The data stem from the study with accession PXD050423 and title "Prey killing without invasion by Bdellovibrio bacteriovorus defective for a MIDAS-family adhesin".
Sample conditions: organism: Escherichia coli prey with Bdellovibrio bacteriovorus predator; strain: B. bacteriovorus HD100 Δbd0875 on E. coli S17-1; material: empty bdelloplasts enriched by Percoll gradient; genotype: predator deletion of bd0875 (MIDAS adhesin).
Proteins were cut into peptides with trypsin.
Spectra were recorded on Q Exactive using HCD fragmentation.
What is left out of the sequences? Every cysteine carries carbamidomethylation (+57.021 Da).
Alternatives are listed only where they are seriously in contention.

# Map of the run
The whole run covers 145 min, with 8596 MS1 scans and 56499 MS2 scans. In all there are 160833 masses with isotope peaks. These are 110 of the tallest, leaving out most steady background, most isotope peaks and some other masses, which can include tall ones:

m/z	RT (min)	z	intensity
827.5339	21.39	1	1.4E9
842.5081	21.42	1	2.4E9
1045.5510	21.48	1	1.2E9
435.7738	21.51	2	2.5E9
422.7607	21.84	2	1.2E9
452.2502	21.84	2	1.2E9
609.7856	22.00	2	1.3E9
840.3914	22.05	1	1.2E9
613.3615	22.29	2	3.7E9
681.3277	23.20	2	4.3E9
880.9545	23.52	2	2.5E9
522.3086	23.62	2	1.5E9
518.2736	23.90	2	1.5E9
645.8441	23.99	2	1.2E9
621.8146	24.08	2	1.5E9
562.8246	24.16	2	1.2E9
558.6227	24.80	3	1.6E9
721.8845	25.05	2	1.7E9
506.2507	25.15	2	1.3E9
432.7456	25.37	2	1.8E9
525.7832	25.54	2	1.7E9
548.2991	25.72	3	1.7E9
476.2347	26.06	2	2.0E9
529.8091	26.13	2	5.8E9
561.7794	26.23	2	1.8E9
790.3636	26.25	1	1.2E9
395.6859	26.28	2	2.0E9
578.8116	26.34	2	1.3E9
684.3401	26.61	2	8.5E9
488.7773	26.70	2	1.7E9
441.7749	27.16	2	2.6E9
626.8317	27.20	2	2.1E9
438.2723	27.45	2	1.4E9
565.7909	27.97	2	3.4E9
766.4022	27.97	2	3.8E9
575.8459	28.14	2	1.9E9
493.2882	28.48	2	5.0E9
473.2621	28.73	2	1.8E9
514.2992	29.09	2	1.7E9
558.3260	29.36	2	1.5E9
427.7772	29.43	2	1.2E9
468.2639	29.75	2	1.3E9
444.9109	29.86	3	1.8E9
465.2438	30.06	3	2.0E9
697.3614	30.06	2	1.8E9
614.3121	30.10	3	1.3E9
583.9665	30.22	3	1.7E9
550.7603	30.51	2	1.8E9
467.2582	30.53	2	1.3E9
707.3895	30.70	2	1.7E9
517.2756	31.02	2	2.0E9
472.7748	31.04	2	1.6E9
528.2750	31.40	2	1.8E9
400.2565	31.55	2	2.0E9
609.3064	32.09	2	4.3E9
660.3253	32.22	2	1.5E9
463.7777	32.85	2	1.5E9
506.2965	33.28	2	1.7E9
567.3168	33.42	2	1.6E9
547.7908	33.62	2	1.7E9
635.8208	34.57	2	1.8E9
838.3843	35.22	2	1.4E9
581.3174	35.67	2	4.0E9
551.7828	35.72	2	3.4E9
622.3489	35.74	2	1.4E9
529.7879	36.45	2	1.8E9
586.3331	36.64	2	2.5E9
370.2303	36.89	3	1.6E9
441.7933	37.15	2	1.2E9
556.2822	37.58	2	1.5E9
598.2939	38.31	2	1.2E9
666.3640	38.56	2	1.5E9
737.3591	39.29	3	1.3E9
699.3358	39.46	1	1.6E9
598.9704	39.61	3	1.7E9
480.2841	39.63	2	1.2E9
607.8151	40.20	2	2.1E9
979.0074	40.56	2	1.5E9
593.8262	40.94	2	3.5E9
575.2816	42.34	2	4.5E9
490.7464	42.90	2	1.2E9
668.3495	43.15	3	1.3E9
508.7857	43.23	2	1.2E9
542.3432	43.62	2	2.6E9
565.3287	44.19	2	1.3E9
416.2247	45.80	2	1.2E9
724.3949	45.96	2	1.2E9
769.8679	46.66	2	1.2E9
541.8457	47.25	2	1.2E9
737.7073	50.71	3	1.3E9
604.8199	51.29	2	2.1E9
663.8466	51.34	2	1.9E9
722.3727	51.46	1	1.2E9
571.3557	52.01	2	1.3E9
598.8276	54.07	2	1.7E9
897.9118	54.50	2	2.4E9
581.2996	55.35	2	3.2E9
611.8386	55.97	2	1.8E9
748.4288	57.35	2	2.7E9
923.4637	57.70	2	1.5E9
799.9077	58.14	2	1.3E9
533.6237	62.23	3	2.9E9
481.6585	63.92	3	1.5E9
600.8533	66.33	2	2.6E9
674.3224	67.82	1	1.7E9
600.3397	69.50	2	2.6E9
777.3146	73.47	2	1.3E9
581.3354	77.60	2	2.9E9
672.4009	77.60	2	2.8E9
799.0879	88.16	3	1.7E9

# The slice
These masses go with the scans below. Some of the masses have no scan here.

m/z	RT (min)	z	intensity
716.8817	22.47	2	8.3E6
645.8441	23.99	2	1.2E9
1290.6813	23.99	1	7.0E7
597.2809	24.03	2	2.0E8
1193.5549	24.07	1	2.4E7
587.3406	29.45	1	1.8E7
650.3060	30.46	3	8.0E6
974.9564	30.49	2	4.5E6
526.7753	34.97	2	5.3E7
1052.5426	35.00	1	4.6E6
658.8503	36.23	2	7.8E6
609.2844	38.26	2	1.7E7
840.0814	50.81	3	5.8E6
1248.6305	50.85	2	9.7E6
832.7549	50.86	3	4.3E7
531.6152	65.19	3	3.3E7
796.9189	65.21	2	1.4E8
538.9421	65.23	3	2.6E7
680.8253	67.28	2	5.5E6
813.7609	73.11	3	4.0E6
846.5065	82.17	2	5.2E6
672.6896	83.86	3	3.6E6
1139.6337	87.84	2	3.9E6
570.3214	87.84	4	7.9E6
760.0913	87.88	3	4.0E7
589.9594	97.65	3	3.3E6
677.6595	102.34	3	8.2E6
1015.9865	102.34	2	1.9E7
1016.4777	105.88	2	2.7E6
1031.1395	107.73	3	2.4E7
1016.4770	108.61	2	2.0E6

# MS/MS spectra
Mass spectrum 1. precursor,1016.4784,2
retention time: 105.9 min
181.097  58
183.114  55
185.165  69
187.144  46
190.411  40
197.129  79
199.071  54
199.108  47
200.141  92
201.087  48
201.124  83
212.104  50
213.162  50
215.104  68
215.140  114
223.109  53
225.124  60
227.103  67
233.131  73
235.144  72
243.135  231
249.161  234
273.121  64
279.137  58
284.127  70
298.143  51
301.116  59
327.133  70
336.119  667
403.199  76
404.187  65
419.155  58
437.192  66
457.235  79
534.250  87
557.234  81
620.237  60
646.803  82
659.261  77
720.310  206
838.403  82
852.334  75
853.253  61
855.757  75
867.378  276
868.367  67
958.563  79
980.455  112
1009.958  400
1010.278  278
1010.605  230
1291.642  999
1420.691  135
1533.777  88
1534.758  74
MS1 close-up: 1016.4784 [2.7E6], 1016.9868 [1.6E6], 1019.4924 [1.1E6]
Hits:
  DGYYLEPTILFGQ(+0.98)NNMR: 60%
  DGYYLEPTILFGQN(+0.98)NMR: 25%
  DGYYLEPTILFGQNN(+0.98)MR: 15%
The fragments leave the site open.
Peak annotations (first sequence): 534.250: y4 | 720.310: y6 | 867.378: y7 | 980.455: y8 | 1291.642: y11 | 1420.691: y12 | 1533.777: y13 | 336.119: b3 | 301.116: int GQ(+0.98)N

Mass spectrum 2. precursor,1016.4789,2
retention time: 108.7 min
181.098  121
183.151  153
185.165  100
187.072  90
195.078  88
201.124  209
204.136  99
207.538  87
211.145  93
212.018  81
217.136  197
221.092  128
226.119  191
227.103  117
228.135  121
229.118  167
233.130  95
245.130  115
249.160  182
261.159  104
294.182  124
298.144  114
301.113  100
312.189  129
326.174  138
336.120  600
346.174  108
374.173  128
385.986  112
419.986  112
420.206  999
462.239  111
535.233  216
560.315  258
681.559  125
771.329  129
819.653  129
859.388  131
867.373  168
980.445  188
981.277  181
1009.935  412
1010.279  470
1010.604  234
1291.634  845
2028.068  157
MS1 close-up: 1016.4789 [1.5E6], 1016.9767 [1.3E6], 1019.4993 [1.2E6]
Hits:
  DGYYLEPTILFGQN(+0.98)NMR: 70%
  none of these: 30%
Peak annotations: 420.206: y3 | 535.233: y4 | 867.373: y7 | 980.445: y8 | 1291.634: y11 | 336.120: b3 | 294.182: int PTI-18 | 301.113: int GQN(+0.98) | 312.189: int PTI

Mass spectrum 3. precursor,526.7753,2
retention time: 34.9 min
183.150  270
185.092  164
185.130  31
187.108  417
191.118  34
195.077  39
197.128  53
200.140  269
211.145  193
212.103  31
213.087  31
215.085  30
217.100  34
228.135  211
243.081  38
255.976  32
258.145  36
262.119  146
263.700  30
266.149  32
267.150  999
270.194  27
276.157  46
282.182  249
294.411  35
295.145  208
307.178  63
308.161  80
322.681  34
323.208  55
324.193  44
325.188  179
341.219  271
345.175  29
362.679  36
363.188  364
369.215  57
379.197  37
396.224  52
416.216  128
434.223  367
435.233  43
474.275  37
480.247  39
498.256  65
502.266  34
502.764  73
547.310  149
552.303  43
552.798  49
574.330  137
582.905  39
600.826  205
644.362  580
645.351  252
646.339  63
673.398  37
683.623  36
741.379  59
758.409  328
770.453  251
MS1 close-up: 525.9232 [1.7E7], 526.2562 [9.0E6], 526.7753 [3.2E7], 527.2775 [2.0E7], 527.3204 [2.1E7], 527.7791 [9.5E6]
Hits:
  FFNPIASEK: 99%
Peak annotations: 276.157: y2 | 363.188: y3 | 434.223: y4 | 547.310: y5 | 644.362: y6 | 322.681: y6(2+) | 758.409: y7 | 295.145: b2 | 258.145: y2-18 | 345.175: y3-18 | 416.216: y4-18 | 741.379: y7-17 | 267.150: a2 | 183.150: int PI-28 | 185.130: int IA | 211.145: int PI | 212.103: int NP | 262.119: int FN | 282.182: int PIA | 325.188: int NPI | 369.215: int PIAS | 396.224: int NPIA | 498.256: int PIASE

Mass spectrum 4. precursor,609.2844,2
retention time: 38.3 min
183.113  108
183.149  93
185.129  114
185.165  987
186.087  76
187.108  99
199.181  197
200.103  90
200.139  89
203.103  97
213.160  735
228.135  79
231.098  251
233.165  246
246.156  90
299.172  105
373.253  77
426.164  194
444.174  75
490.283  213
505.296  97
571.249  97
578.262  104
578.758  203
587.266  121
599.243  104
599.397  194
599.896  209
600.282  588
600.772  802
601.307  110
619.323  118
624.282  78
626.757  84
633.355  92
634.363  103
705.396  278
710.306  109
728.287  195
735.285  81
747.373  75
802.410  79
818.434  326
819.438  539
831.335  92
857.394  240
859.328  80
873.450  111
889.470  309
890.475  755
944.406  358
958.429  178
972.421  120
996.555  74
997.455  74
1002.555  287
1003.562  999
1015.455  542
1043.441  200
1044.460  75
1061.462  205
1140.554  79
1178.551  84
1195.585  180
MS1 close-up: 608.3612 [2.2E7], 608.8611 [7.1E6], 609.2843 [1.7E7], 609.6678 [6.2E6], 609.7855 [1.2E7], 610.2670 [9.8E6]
Hits:
  QATFEEMIAR plus a sodium ion in place of a proton (+21.982 Da), site not determined: 60%
  none of these: 40%
Peak annotations: 246.156: y2 | 490.283: y4 | 619.323: y5 | 200.103: b2 | 599.243: b5 | 728.287: b6 | 859.328: b7 | 1043.441: b9 | 601.307: y5-18 | 571.249: a5 | 831.335: a7 | 1015.455: a9 | 600.282: parent-18(2+) | 600.772: parent-17(2+)

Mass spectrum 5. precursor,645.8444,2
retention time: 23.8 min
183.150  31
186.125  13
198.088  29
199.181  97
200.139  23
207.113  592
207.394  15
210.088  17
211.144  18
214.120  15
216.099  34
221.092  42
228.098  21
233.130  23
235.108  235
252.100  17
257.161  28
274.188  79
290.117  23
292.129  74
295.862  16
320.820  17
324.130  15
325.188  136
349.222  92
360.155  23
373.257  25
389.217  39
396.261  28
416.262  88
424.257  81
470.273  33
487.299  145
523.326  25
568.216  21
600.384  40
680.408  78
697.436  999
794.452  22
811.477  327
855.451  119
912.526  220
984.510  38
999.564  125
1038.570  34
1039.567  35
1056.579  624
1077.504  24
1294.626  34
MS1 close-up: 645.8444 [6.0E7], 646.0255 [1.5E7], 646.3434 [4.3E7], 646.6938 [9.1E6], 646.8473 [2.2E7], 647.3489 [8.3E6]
Hits:
  AYGSTNPINVVR: 99%
Peak annotations: 274.188: y2 | 373.257: y3 | 487.299: y4 | 600.384: y5 | 697.436: y6 | 349.222: y6(2+) | 811.477: y7 | 912.526: y8 | 999.564: y9 | 1056.579: y10 | 235.108: b2 | 292.129: b3 | 257.161: y2-17 | 470.273: y4-17 | 680.408: y6-17 | 794.452: y7-17 | 1038.570: y10-18 | 207.113: a2 | 183.150: int PI-28 | 186.125: int NV-28 | 198.088: int TN-18 | 211.144: int PI | 214.120: int NV | 216.099: int TN | 221.092: int YG | 325.188: int NPI | 424.257: int PINV | 523.326: int PINVV | 1039.567: y10-18 M+1

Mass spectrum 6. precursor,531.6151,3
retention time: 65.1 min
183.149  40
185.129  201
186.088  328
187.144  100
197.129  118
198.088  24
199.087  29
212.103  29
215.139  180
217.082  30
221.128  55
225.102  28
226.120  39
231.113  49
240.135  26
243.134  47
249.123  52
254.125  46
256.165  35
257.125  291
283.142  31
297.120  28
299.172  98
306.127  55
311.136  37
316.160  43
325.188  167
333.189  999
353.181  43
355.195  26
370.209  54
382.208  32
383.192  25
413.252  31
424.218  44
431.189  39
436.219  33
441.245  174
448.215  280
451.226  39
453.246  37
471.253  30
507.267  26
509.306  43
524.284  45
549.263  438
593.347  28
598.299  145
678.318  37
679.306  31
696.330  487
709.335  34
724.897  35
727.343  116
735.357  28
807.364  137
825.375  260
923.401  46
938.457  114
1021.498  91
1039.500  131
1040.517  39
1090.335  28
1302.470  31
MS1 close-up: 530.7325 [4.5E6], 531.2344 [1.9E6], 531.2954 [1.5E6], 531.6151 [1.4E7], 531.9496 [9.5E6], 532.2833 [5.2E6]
Hits:
  AIANAITLEFTDGTR: 99%
Peak annotations: 333.189: y3 | 448.215: y4 | 549.263: y5 | 696.330: y6 | 825.375: y7 | 938.457: y8 | 1039.500: y9 | 185.129: b2 | 256.165: b3 | 370.209: b4 | 441.245: b5 | 316.160: y3-17 | 431.189: y4-17 | 678.318: y6-18 | 679.306: y6-17 | 807.364: y7-18 | 1021.498: y9-18 | 353.181: b4-17 | 424.218: b5-17 | 413.252: a5 | 186.088: int AN | 187.144: int IT-28 | 197.129: int IT-18 | 215.139: int IT | 217.082: int TD | 221.128: int FT-28 | 231.113: int FT-18 | 243.134: int LE | 249.123: int FT | 257.125: int ANA | 299.172: int IAN

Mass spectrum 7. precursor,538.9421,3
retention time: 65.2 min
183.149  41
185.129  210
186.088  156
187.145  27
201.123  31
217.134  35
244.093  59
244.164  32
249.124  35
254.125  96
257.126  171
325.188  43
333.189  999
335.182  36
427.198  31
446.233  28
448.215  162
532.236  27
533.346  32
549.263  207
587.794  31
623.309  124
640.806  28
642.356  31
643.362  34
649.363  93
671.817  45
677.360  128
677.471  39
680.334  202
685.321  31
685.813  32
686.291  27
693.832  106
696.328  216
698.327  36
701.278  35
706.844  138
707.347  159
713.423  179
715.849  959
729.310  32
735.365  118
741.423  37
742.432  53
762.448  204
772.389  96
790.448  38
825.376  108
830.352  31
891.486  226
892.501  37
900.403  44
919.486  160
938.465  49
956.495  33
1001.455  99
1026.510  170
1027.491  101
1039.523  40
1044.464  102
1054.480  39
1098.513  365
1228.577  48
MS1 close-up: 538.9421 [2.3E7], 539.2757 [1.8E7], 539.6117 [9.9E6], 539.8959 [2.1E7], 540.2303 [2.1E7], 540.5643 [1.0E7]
Hits: no reliable match

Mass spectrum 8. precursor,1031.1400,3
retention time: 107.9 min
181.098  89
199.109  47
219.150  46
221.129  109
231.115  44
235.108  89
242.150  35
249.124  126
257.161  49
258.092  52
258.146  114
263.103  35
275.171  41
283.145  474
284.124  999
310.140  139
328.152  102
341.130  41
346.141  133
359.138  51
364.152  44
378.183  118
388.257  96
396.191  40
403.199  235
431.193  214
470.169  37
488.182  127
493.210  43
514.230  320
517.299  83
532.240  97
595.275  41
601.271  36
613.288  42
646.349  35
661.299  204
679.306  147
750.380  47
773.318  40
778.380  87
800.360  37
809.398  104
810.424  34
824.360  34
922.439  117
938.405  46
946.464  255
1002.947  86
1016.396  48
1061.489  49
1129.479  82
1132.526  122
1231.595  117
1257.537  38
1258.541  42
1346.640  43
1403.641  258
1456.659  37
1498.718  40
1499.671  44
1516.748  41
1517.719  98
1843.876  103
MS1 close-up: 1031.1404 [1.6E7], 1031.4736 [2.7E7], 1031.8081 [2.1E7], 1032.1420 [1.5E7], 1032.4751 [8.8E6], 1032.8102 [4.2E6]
Hits:
  FYPADFTFVCPTELGDVADHYEELQK: 99%
Peak annotations: 275.171: y2 | 388.257: y3 | 517.299: y4 | 646.349: y5 | 809.398: y6 | 946.464: y7 | 1061.489: y8 | 1132.526: y9 | 1231.595: y10 | 1346.640: y11 | 1403.641: y12 | 1516.748: y13 | 1843.876: y16 | 922.439: y16(2+) | 257.161: y2-18 | 258.146: y2-17 | 1498.718: y13-18 | 824.360: b7-18 | 283.145: a2 | 284.124: int PAD | 310.140: int PTE-18 | 328.152: int PTE | 341.130: int CPT-18 | 346.141: int DFT-18 | 359.138: int CPT | 364.152: int DFT | 378.183: int FTF-18 | 396.191: int FTF | 431.193: int PADF | 488.182: int CPTE | 532.240: int PADFT | 679.306: int PADFTF

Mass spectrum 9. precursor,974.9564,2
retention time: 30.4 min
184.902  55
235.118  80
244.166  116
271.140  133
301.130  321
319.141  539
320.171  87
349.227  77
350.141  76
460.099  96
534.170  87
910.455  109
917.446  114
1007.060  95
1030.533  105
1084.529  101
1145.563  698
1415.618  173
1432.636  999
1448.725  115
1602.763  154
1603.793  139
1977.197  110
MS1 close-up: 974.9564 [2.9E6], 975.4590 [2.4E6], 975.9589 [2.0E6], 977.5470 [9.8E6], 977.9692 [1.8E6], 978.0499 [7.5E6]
Hits:
  RYPEVNASIDGDDVVYH: 90%
Peak annotations: 319.141: y2 | 320.171: b2 | 917.446: b8 | 1030.533: b9 | 1145.563: b10 | 1432.636: b13 | 301.130: y2-18 | 1415.618: b13-17

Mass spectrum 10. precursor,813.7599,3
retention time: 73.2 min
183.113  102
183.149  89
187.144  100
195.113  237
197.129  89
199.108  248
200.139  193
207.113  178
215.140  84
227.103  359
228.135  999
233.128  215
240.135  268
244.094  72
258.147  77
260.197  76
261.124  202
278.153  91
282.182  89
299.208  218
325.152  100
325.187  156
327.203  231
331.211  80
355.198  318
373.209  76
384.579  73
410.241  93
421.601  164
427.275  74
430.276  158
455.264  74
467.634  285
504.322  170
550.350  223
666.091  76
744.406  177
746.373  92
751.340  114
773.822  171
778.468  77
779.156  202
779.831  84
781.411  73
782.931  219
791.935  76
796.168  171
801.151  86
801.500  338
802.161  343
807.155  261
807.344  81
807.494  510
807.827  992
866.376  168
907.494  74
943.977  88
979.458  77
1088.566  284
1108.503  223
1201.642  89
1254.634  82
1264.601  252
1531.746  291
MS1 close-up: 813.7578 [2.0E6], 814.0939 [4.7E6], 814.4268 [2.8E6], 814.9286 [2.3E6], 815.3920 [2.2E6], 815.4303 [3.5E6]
Hits:
  GGLVQVPEKPGLGVEIDMDQVMK: 90%
Peak annotations: 278.153: y2 | 866.376: y7 | 979.458: y8 | 1108.503: y9 | 1264.601: y11 | 1531.746: y14 | 228.135: b3 | 327.203: b4 | 455.264: b5 | 261.124: y2-17 | 200.139: a3 | 299.208: a4 | 325.187: int QVP | 355.198: int PEK

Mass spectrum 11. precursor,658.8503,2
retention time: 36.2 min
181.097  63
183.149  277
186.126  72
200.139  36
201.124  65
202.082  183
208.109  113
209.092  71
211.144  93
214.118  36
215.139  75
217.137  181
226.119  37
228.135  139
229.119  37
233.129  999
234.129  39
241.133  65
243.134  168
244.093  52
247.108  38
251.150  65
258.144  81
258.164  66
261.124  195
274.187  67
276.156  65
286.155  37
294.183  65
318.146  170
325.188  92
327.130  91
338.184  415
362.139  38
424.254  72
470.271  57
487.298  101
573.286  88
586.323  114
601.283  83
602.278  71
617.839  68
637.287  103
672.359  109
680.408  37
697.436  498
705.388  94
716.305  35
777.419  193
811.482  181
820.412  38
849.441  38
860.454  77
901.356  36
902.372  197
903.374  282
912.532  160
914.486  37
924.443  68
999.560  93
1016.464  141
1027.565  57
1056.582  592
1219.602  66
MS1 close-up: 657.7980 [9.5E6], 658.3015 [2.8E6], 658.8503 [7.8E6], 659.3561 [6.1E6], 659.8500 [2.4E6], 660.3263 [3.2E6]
Against scan 5, this peptide measures about 26.01 Da heavier. Shared peaks include that scan's y2, y4, y6, y7, y8, y9 and y10. Shifted by that mass: scan 5's b2 to 261.124, b3 to 318.146.
Hits:
  (+26.02)-AYGSTNPINVVR: 80%
  none of these: 20%
Peak annotations: 274.187: y2 | 487.298: y4 | 697.436: y6 | 811.482: y7 | 912.532: y8 | 999.560: y9 | 1056.582: y10 | 261.124: b2 | 318.146: b3 | 470.271: y4-17 | 680.408: y6-17 | 233.129: a2 | 325.188: int NPI | 424.254: int PINV

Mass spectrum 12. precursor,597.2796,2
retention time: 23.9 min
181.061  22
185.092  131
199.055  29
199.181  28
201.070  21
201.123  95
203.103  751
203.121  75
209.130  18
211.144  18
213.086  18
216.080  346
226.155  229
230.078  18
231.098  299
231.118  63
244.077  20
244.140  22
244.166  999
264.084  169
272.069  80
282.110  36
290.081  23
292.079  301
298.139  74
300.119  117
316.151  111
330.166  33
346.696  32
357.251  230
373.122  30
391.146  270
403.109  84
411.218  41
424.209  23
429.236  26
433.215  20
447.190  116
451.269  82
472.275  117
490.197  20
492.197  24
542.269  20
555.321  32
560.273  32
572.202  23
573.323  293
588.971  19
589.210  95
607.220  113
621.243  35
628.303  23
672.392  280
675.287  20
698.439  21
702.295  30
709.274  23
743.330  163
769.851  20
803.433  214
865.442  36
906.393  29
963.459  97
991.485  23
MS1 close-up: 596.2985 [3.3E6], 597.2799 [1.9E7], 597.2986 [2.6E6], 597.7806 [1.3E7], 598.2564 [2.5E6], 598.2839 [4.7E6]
Hits:
  TECMVTDLPK: 99%
Peak annotations: 244.166: y2 | 357.251: y3 | 472.275: y4 | 573.323: y5 | 672.392: y6 | 803.433: y7 | 963.459: y8 | 231.098: b2 | 621.243: b5 | 226.155: y2-18 | 213.086: b2-18 | 373.122: b3-18 | 203.103: a2 | 201.123: int VT | 203.121: int MV-28 | 211.144: int LP | 231.118: int MV | 264.084: int CM-28 | 272.069: int EC-18 | 290.081: int EC | 292.079: int CM | 298.139: int VTD-18 | 316.151: int VTD | 330.166: int TDL | 391.146: int CMV | 429.236: int VTDL | 447.190: int MVTD | 492.197: int CMVT

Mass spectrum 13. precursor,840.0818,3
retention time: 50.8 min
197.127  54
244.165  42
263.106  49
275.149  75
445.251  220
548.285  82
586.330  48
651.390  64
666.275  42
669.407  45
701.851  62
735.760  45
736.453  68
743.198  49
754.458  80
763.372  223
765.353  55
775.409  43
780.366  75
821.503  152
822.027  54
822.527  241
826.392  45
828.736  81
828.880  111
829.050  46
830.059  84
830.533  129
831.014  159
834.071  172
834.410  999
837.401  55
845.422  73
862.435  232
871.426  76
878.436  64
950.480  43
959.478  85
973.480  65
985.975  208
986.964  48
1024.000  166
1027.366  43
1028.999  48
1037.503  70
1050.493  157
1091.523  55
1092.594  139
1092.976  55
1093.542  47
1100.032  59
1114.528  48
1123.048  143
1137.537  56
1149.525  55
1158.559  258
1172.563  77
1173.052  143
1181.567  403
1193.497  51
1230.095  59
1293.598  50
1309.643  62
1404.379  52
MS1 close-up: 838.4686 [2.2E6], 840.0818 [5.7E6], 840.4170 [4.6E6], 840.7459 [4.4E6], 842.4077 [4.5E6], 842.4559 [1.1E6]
Hits:
  RYVESQVYQGVVENLASEQAAR plus a sodium ion in place of a proton (+21.982 Da), site not determined: 90%
Peak annotations: 445.251: y4 | 959.478: y9 | 878.436: y16(2+) | 985.975: y18(2+) | 1050.493: y19(2+) | 1100.032: y20(2+) | 1181.567: y21(2+) | 548.285: b4 | 763.372: b6 | 862.435: b7 | 1309.643: b11 | 780.366: b13(2+) | 837.401: b14(2+) | 1037.503: b18(2+) | 1172.563: b21(2+) | 1091.523: y20-17(2+) | 1173.052: y21-17(2+) | 845.422: b7-17 | 828.880: b14-17(2+) | 1028.999: b18-17(2+) | 834.071: parent-18(3+) | 834.410: parent-17(3+)

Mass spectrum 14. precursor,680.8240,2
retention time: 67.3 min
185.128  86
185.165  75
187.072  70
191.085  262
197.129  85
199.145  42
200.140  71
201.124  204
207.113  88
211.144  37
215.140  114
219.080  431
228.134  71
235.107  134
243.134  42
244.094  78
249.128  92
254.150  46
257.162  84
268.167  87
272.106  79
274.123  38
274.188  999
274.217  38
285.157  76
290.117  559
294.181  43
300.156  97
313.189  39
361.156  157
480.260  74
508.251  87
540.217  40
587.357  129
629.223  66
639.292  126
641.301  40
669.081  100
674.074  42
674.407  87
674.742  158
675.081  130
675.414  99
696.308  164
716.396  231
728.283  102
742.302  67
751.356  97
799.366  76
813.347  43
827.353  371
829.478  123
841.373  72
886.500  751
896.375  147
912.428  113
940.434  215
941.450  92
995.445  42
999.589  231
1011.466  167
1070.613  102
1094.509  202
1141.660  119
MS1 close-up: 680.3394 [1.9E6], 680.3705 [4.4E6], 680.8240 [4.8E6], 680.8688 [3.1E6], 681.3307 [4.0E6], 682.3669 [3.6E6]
Hits:
  VVGDHMGMLATVM: 99%
Peak annotations: 249.128: y2 | 199.145: b2 | 508.251: b5 | 639.292: b6 | 696.308: b7 | 827.353: b8 | 940.434: b9 | 1011.466: b10 | 1094.509: b11-18

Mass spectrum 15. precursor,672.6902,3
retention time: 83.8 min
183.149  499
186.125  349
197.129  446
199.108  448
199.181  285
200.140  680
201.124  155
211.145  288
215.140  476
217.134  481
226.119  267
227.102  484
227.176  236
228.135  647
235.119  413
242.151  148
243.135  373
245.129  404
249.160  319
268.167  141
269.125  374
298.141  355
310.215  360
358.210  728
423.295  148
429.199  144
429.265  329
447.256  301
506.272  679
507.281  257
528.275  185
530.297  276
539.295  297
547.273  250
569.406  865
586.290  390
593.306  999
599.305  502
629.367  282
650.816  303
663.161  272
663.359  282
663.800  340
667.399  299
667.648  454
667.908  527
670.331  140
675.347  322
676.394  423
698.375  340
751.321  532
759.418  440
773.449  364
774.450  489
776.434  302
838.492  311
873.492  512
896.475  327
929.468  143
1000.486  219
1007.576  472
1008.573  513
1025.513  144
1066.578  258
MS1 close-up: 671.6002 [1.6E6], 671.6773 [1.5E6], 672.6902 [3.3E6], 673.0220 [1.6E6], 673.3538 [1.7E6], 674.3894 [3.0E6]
Hits:
  VADELAVITCAPFVTAPNK: 90%
Peak annotations: 358.210: y3 | 530.297: y5 | 629.367: y6 | 776.434: y7 | 873.492: y8 | 528.275: b5 | 599.305: b6 | 698.375: b7 | 759.418: y7-17

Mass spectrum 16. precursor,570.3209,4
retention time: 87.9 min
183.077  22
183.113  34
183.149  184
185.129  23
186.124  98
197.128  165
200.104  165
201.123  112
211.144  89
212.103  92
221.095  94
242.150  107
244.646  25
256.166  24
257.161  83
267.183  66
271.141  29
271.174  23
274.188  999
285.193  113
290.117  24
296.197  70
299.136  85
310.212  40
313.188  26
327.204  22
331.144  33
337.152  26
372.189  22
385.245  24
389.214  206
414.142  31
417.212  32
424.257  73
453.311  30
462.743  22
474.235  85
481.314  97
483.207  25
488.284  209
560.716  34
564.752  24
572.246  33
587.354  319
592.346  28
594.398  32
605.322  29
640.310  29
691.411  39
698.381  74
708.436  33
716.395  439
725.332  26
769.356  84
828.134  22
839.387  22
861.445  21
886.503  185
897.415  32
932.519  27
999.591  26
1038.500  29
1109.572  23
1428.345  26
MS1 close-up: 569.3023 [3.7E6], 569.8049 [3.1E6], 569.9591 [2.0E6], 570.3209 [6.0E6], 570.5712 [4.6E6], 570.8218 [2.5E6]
Hits:
  GKVPVINPNSMAALGIEVVDVR: 99%
Peak annotations: 274.188: y2 | 389.214: y3 | 488.284: y4 | 244.646: y4(2+) | 587.354: y5 | 716.395: y6 | 886.503: y8 | 999.591: y9 | 186.124: b2 | 285.193: b3 | 481.314: b5 | 594.398: b6 | 708.436: b7 | 257.161: y2-17 | 372.189: y3-17 | 698.381: y6-18 | 267.183: b3-18 | 183.113: b4-17(2+) | 691.411: b7-17 | 185.129: int AL | 197.128: int VP | 212.103: int NP | 242.150: int ALG | 256.166: int AAL | 290.117: int SMA | 296.197: int VPV | 299.136: int PNS | 310.212: int PVI | 313.188: int AALG | 327.204: int VIN | 424.257: int PVIN

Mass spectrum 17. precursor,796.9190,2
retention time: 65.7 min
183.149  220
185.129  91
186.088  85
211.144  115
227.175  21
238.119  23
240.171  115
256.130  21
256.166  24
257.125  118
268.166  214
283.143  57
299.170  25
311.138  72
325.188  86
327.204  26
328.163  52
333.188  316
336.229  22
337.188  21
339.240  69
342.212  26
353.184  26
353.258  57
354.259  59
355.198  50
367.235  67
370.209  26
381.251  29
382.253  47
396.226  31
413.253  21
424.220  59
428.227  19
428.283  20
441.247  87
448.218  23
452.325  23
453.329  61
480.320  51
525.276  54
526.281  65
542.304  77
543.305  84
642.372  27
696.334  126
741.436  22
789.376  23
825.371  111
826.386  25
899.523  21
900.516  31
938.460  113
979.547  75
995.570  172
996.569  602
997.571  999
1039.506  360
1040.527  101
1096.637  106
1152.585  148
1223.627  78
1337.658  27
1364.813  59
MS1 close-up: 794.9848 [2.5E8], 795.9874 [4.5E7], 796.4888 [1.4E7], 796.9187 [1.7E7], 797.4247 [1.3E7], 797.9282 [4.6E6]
The same neutral mass as scan 6, in a different charge state. Shared peaks include scan 6's b4, b5, y3, y4, y6, y7, y8 and y9.
Hits:
  AIANAITLEFTDGTR: 99%
Peak annotations: 333.188: y3 | 448.218: y4 | 696.334: y6 | 825.371: y7 | 938.460: y8 | 1039.506: y9 | 1152.585: y10 | 1223.627: y11 | 1337.658: y12 | 185.129: b2 | 256.166: b3 | 370.209: b4 | 441.247: b5 | 353.184: b4-17 | 424.220: b5-17 | 342.212: a4 | 413.253: a5 | 257.125: int ANA | 299.170: int IAN

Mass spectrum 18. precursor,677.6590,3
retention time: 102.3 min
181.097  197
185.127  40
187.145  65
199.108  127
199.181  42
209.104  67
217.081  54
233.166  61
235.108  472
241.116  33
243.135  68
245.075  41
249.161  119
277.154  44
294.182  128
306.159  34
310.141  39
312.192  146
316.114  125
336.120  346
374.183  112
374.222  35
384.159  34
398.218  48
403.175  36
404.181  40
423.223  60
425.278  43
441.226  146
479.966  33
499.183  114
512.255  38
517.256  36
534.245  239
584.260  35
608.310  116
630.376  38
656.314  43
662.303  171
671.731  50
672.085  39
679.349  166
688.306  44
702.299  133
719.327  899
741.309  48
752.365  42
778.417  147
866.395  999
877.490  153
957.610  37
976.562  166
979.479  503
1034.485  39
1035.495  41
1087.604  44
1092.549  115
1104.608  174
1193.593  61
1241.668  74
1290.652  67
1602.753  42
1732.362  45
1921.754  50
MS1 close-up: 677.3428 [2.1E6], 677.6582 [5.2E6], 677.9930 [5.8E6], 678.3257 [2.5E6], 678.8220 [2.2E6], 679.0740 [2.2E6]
Hits:
  DGYYLEPTILFGQNNMR: 99%
Peak annotations: 306.159: y2 | 534.245: y4 | 662.303: y5 | 719.327: y6 | 866.395: y7 | 979.479: y8 | 1092.549: y9 | 1290.652: y11 | 336.120: b3 | 499.183: b4 | 741.309: b6 | 403.175: y3-17 | 702.299: y6-17 | 1034.485: b9-18 | 181.097: int PT-18 | 199.108: int PT | 243.135: int LE | 249.161: int YL-28 | 277.154: int YL | 294.182: int PTI-18 | 312.192: int PTI | 425.278: int PTIL | 1035.495: b9-18 M+1

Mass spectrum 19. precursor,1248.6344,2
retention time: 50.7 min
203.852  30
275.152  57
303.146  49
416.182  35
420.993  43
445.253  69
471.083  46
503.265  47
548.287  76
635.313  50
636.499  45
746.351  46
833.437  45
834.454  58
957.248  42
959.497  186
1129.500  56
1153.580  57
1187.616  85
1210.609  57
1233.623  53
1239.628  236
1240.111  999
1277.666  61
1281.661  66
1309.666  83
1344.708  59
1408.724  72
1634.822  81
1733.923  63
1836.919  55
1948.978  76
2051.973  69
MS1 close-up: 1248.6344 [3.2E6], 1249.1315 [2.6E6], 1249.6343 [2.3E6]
Against scan 13, this peptide measures about 21.97 Da lighter. Recurring here: scan 13's b4, b11, y4 and y9.
Hits:
  RYVESQVYQGVVENLASEQAAR: 90%
Peak annotations: 445.253: y4 | 959.497: y9 | 1187.616: y11 | 1634.822: y15 | 1733.923: y16 | 1948.978: y18 | 548.287: b4 | 635.313: b5 | 1153.580: b9 | 1210.609: b10 | 1309.666: b11 | 1408.724: b12 | 2051.973: b18 | 303.146: b2-17 | 746.351: b6-17 | 1281.661: a11 | 1239.628: parent-18(2+) | 1240.111: parent-17(2+) | 416.182: int ASEQ

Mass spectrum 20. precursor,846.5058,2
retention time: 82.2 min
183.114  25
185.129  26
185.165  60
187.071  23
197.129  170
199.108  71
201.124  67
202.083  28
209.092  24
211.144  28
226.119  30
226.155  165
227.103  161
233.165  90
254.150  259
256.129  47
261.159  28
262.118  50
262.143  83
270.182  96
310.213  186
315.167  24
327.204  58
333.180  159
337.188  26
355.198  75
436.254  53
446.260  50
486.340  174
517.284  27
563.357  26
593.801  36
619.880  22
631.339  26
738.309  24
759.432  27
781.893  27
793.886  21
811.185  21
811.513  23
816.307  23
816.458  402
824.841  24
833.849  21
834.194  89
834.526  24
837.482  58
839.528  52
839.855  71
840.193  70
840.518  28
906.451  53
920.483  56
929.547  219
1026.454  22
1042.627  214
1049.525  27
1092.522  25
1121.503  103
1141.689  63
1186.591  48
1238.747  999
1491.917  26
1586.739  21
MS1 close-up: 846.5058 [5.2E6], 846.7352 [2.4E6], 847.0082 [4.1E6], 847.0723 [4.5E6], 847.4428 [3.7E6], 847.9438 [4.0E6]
Hits:
  VTPGVPVLIGGTDVVLR: 99%
Peak annotations: 486.340: y4 | 759.432: y7 | 816.458: y8 | 929.547: y9 | 1042.627: y10 | 1141.689: y11 | 1238.747: y12 | 619.880: y12(2+) | 201.124: b2 | 355.198: b4 | 183.114: b2-18 | 337.188: b4-18 | 436.254: b5-18 | 270.182: a3 | 327.204: a4 | 197.129: int VP | 199.108: int TP | 254.150: int PGV | 256.129: int TPG | 310.213: int PVL | 563.357: int PGVPVL

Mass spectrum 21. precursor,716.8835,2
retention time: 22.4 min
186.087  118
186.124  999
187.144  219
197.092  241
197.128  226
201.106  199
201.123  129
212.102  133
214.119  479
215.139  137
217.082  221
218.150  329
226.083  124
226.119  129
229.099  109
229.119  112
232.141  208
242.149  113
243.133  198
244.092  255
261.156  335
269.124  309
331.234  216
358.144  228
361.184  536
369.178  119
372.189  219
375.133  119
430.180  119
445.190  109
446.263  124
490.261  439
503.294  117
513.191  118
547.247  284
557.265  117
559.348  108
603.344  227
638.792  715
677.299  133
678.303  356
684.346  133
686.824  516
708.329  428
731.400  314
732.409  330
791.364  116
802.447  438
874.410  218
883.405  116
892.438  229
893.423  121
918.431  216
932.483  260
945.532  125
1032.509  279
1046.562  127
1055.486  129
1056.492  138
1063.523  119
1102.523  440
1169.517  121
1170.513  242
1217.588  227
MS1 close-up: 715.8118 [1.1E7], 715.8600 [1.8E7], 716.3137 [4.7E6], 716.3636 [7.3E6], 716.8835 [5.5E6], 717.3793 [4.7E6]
Hits:
  KEETGISELDIAK: 80%
  none of these: 20%
Peak annotations: 218.150: y2 | 331.234: y3 | 446.263: y4 | 559.348: y5 | 945.532: y9 | 1046.562: y10 | 874.410: b8 | 1102.523: b10 | 201.123: y2-17 | 369.178: b3-18

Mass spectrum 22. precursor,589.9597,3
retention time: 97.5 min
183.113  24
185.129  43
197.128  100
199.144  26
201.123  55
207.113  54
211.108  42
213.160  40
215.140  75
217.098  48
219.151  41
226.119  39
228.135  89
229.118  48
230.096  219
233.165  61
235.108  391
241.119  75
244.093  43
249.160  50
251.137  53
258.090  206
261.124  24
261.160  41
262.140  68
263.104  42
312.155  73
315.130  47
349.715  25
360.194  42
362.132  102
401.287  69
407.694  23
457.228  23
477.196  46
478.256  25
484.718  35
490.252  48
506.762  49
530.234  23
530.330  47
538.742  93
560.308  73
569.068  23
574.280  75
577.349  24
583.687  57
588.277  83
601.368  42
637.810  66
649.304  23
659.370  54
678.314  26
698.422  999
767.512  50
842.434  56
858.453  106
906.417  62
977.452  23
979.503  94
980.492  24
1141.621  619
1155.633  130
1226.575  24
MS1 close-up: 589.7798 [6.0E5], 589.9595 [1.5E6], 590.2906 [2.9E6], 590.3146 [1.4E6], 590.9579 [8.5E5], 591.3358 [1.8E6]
Hits: no confident match

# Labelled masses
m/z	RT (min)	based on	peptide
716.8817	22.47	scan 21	KEETGISELDIAK (uncertain)
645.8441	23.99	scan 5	AYGSTNPINVVR
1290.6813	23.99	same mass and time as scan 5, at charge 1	AYGSTNPINVVR
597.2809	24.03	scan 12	TECMVTDLPK
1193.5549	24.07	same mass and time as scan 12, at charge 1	TECMVTDLPK
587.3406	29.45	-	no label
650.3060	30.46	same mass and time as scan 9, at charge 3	RYPEVNASIDGDDVVYH
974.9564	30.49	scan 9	RYPEVNASIDGDDVVYH
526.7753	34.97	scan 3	FFNPIASEK
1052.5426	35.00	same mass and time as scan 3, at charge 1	FFNPIASEK
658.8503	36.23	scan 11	(+26.02)-AYGSTNPINVVR (uncertain)
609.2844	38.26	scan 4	QATFEEMIAR + a sodium ion in place of a proton (+21.982 Da) (site open) (uncertain)
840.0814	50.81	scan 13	RYVESQVYQGVVENLASEQAAR with a sodium ion in place of a proton (+21.982 Da) (unlocalised)
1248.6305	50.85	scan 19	RYVESQVYQGVVENLASEQAAR
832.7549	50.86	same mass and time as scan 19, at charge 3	RYVESQVYQGVVENLASEQAAR
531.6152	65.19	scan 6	AIANAITLEFTDGTR
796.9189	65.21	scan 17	AIANAITLEFTDGTR
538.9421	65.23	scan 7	no label
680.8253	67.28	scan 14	VVGDHMGMLATVM
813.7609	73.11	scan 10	GGLVQVPEKPGLGVEIDMDQVMK
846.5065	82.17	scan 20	VTPGVPVLIGGTDVVLR
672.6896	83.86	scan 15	VADELAVITCAPFVTAPNK
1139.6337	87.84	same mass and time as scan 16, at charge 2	GKVPVINPNSMAALGIEVVDVR
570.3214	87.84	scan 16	GKVPVINPNSMAALGIEVVDVR
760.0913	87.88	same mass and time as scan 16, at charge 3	GKVPVINPNSMAALGIEVVDVR
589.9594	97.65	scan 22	no label
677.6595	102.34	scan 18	DGYYLEPTILFGQNNMR
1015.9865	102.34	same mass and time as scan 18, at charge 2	DGYYLEPTILFGQNNMR
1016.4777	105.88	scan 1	DGYYLEPTILFGQ(+0.98)NNMR (site uncertain)
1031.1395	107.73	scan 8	FYPADFTFVCPTELGDVADHYEELQK
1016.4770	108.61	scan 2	DGYYLEPTILFGQN(+0.98)NMR (uncertain)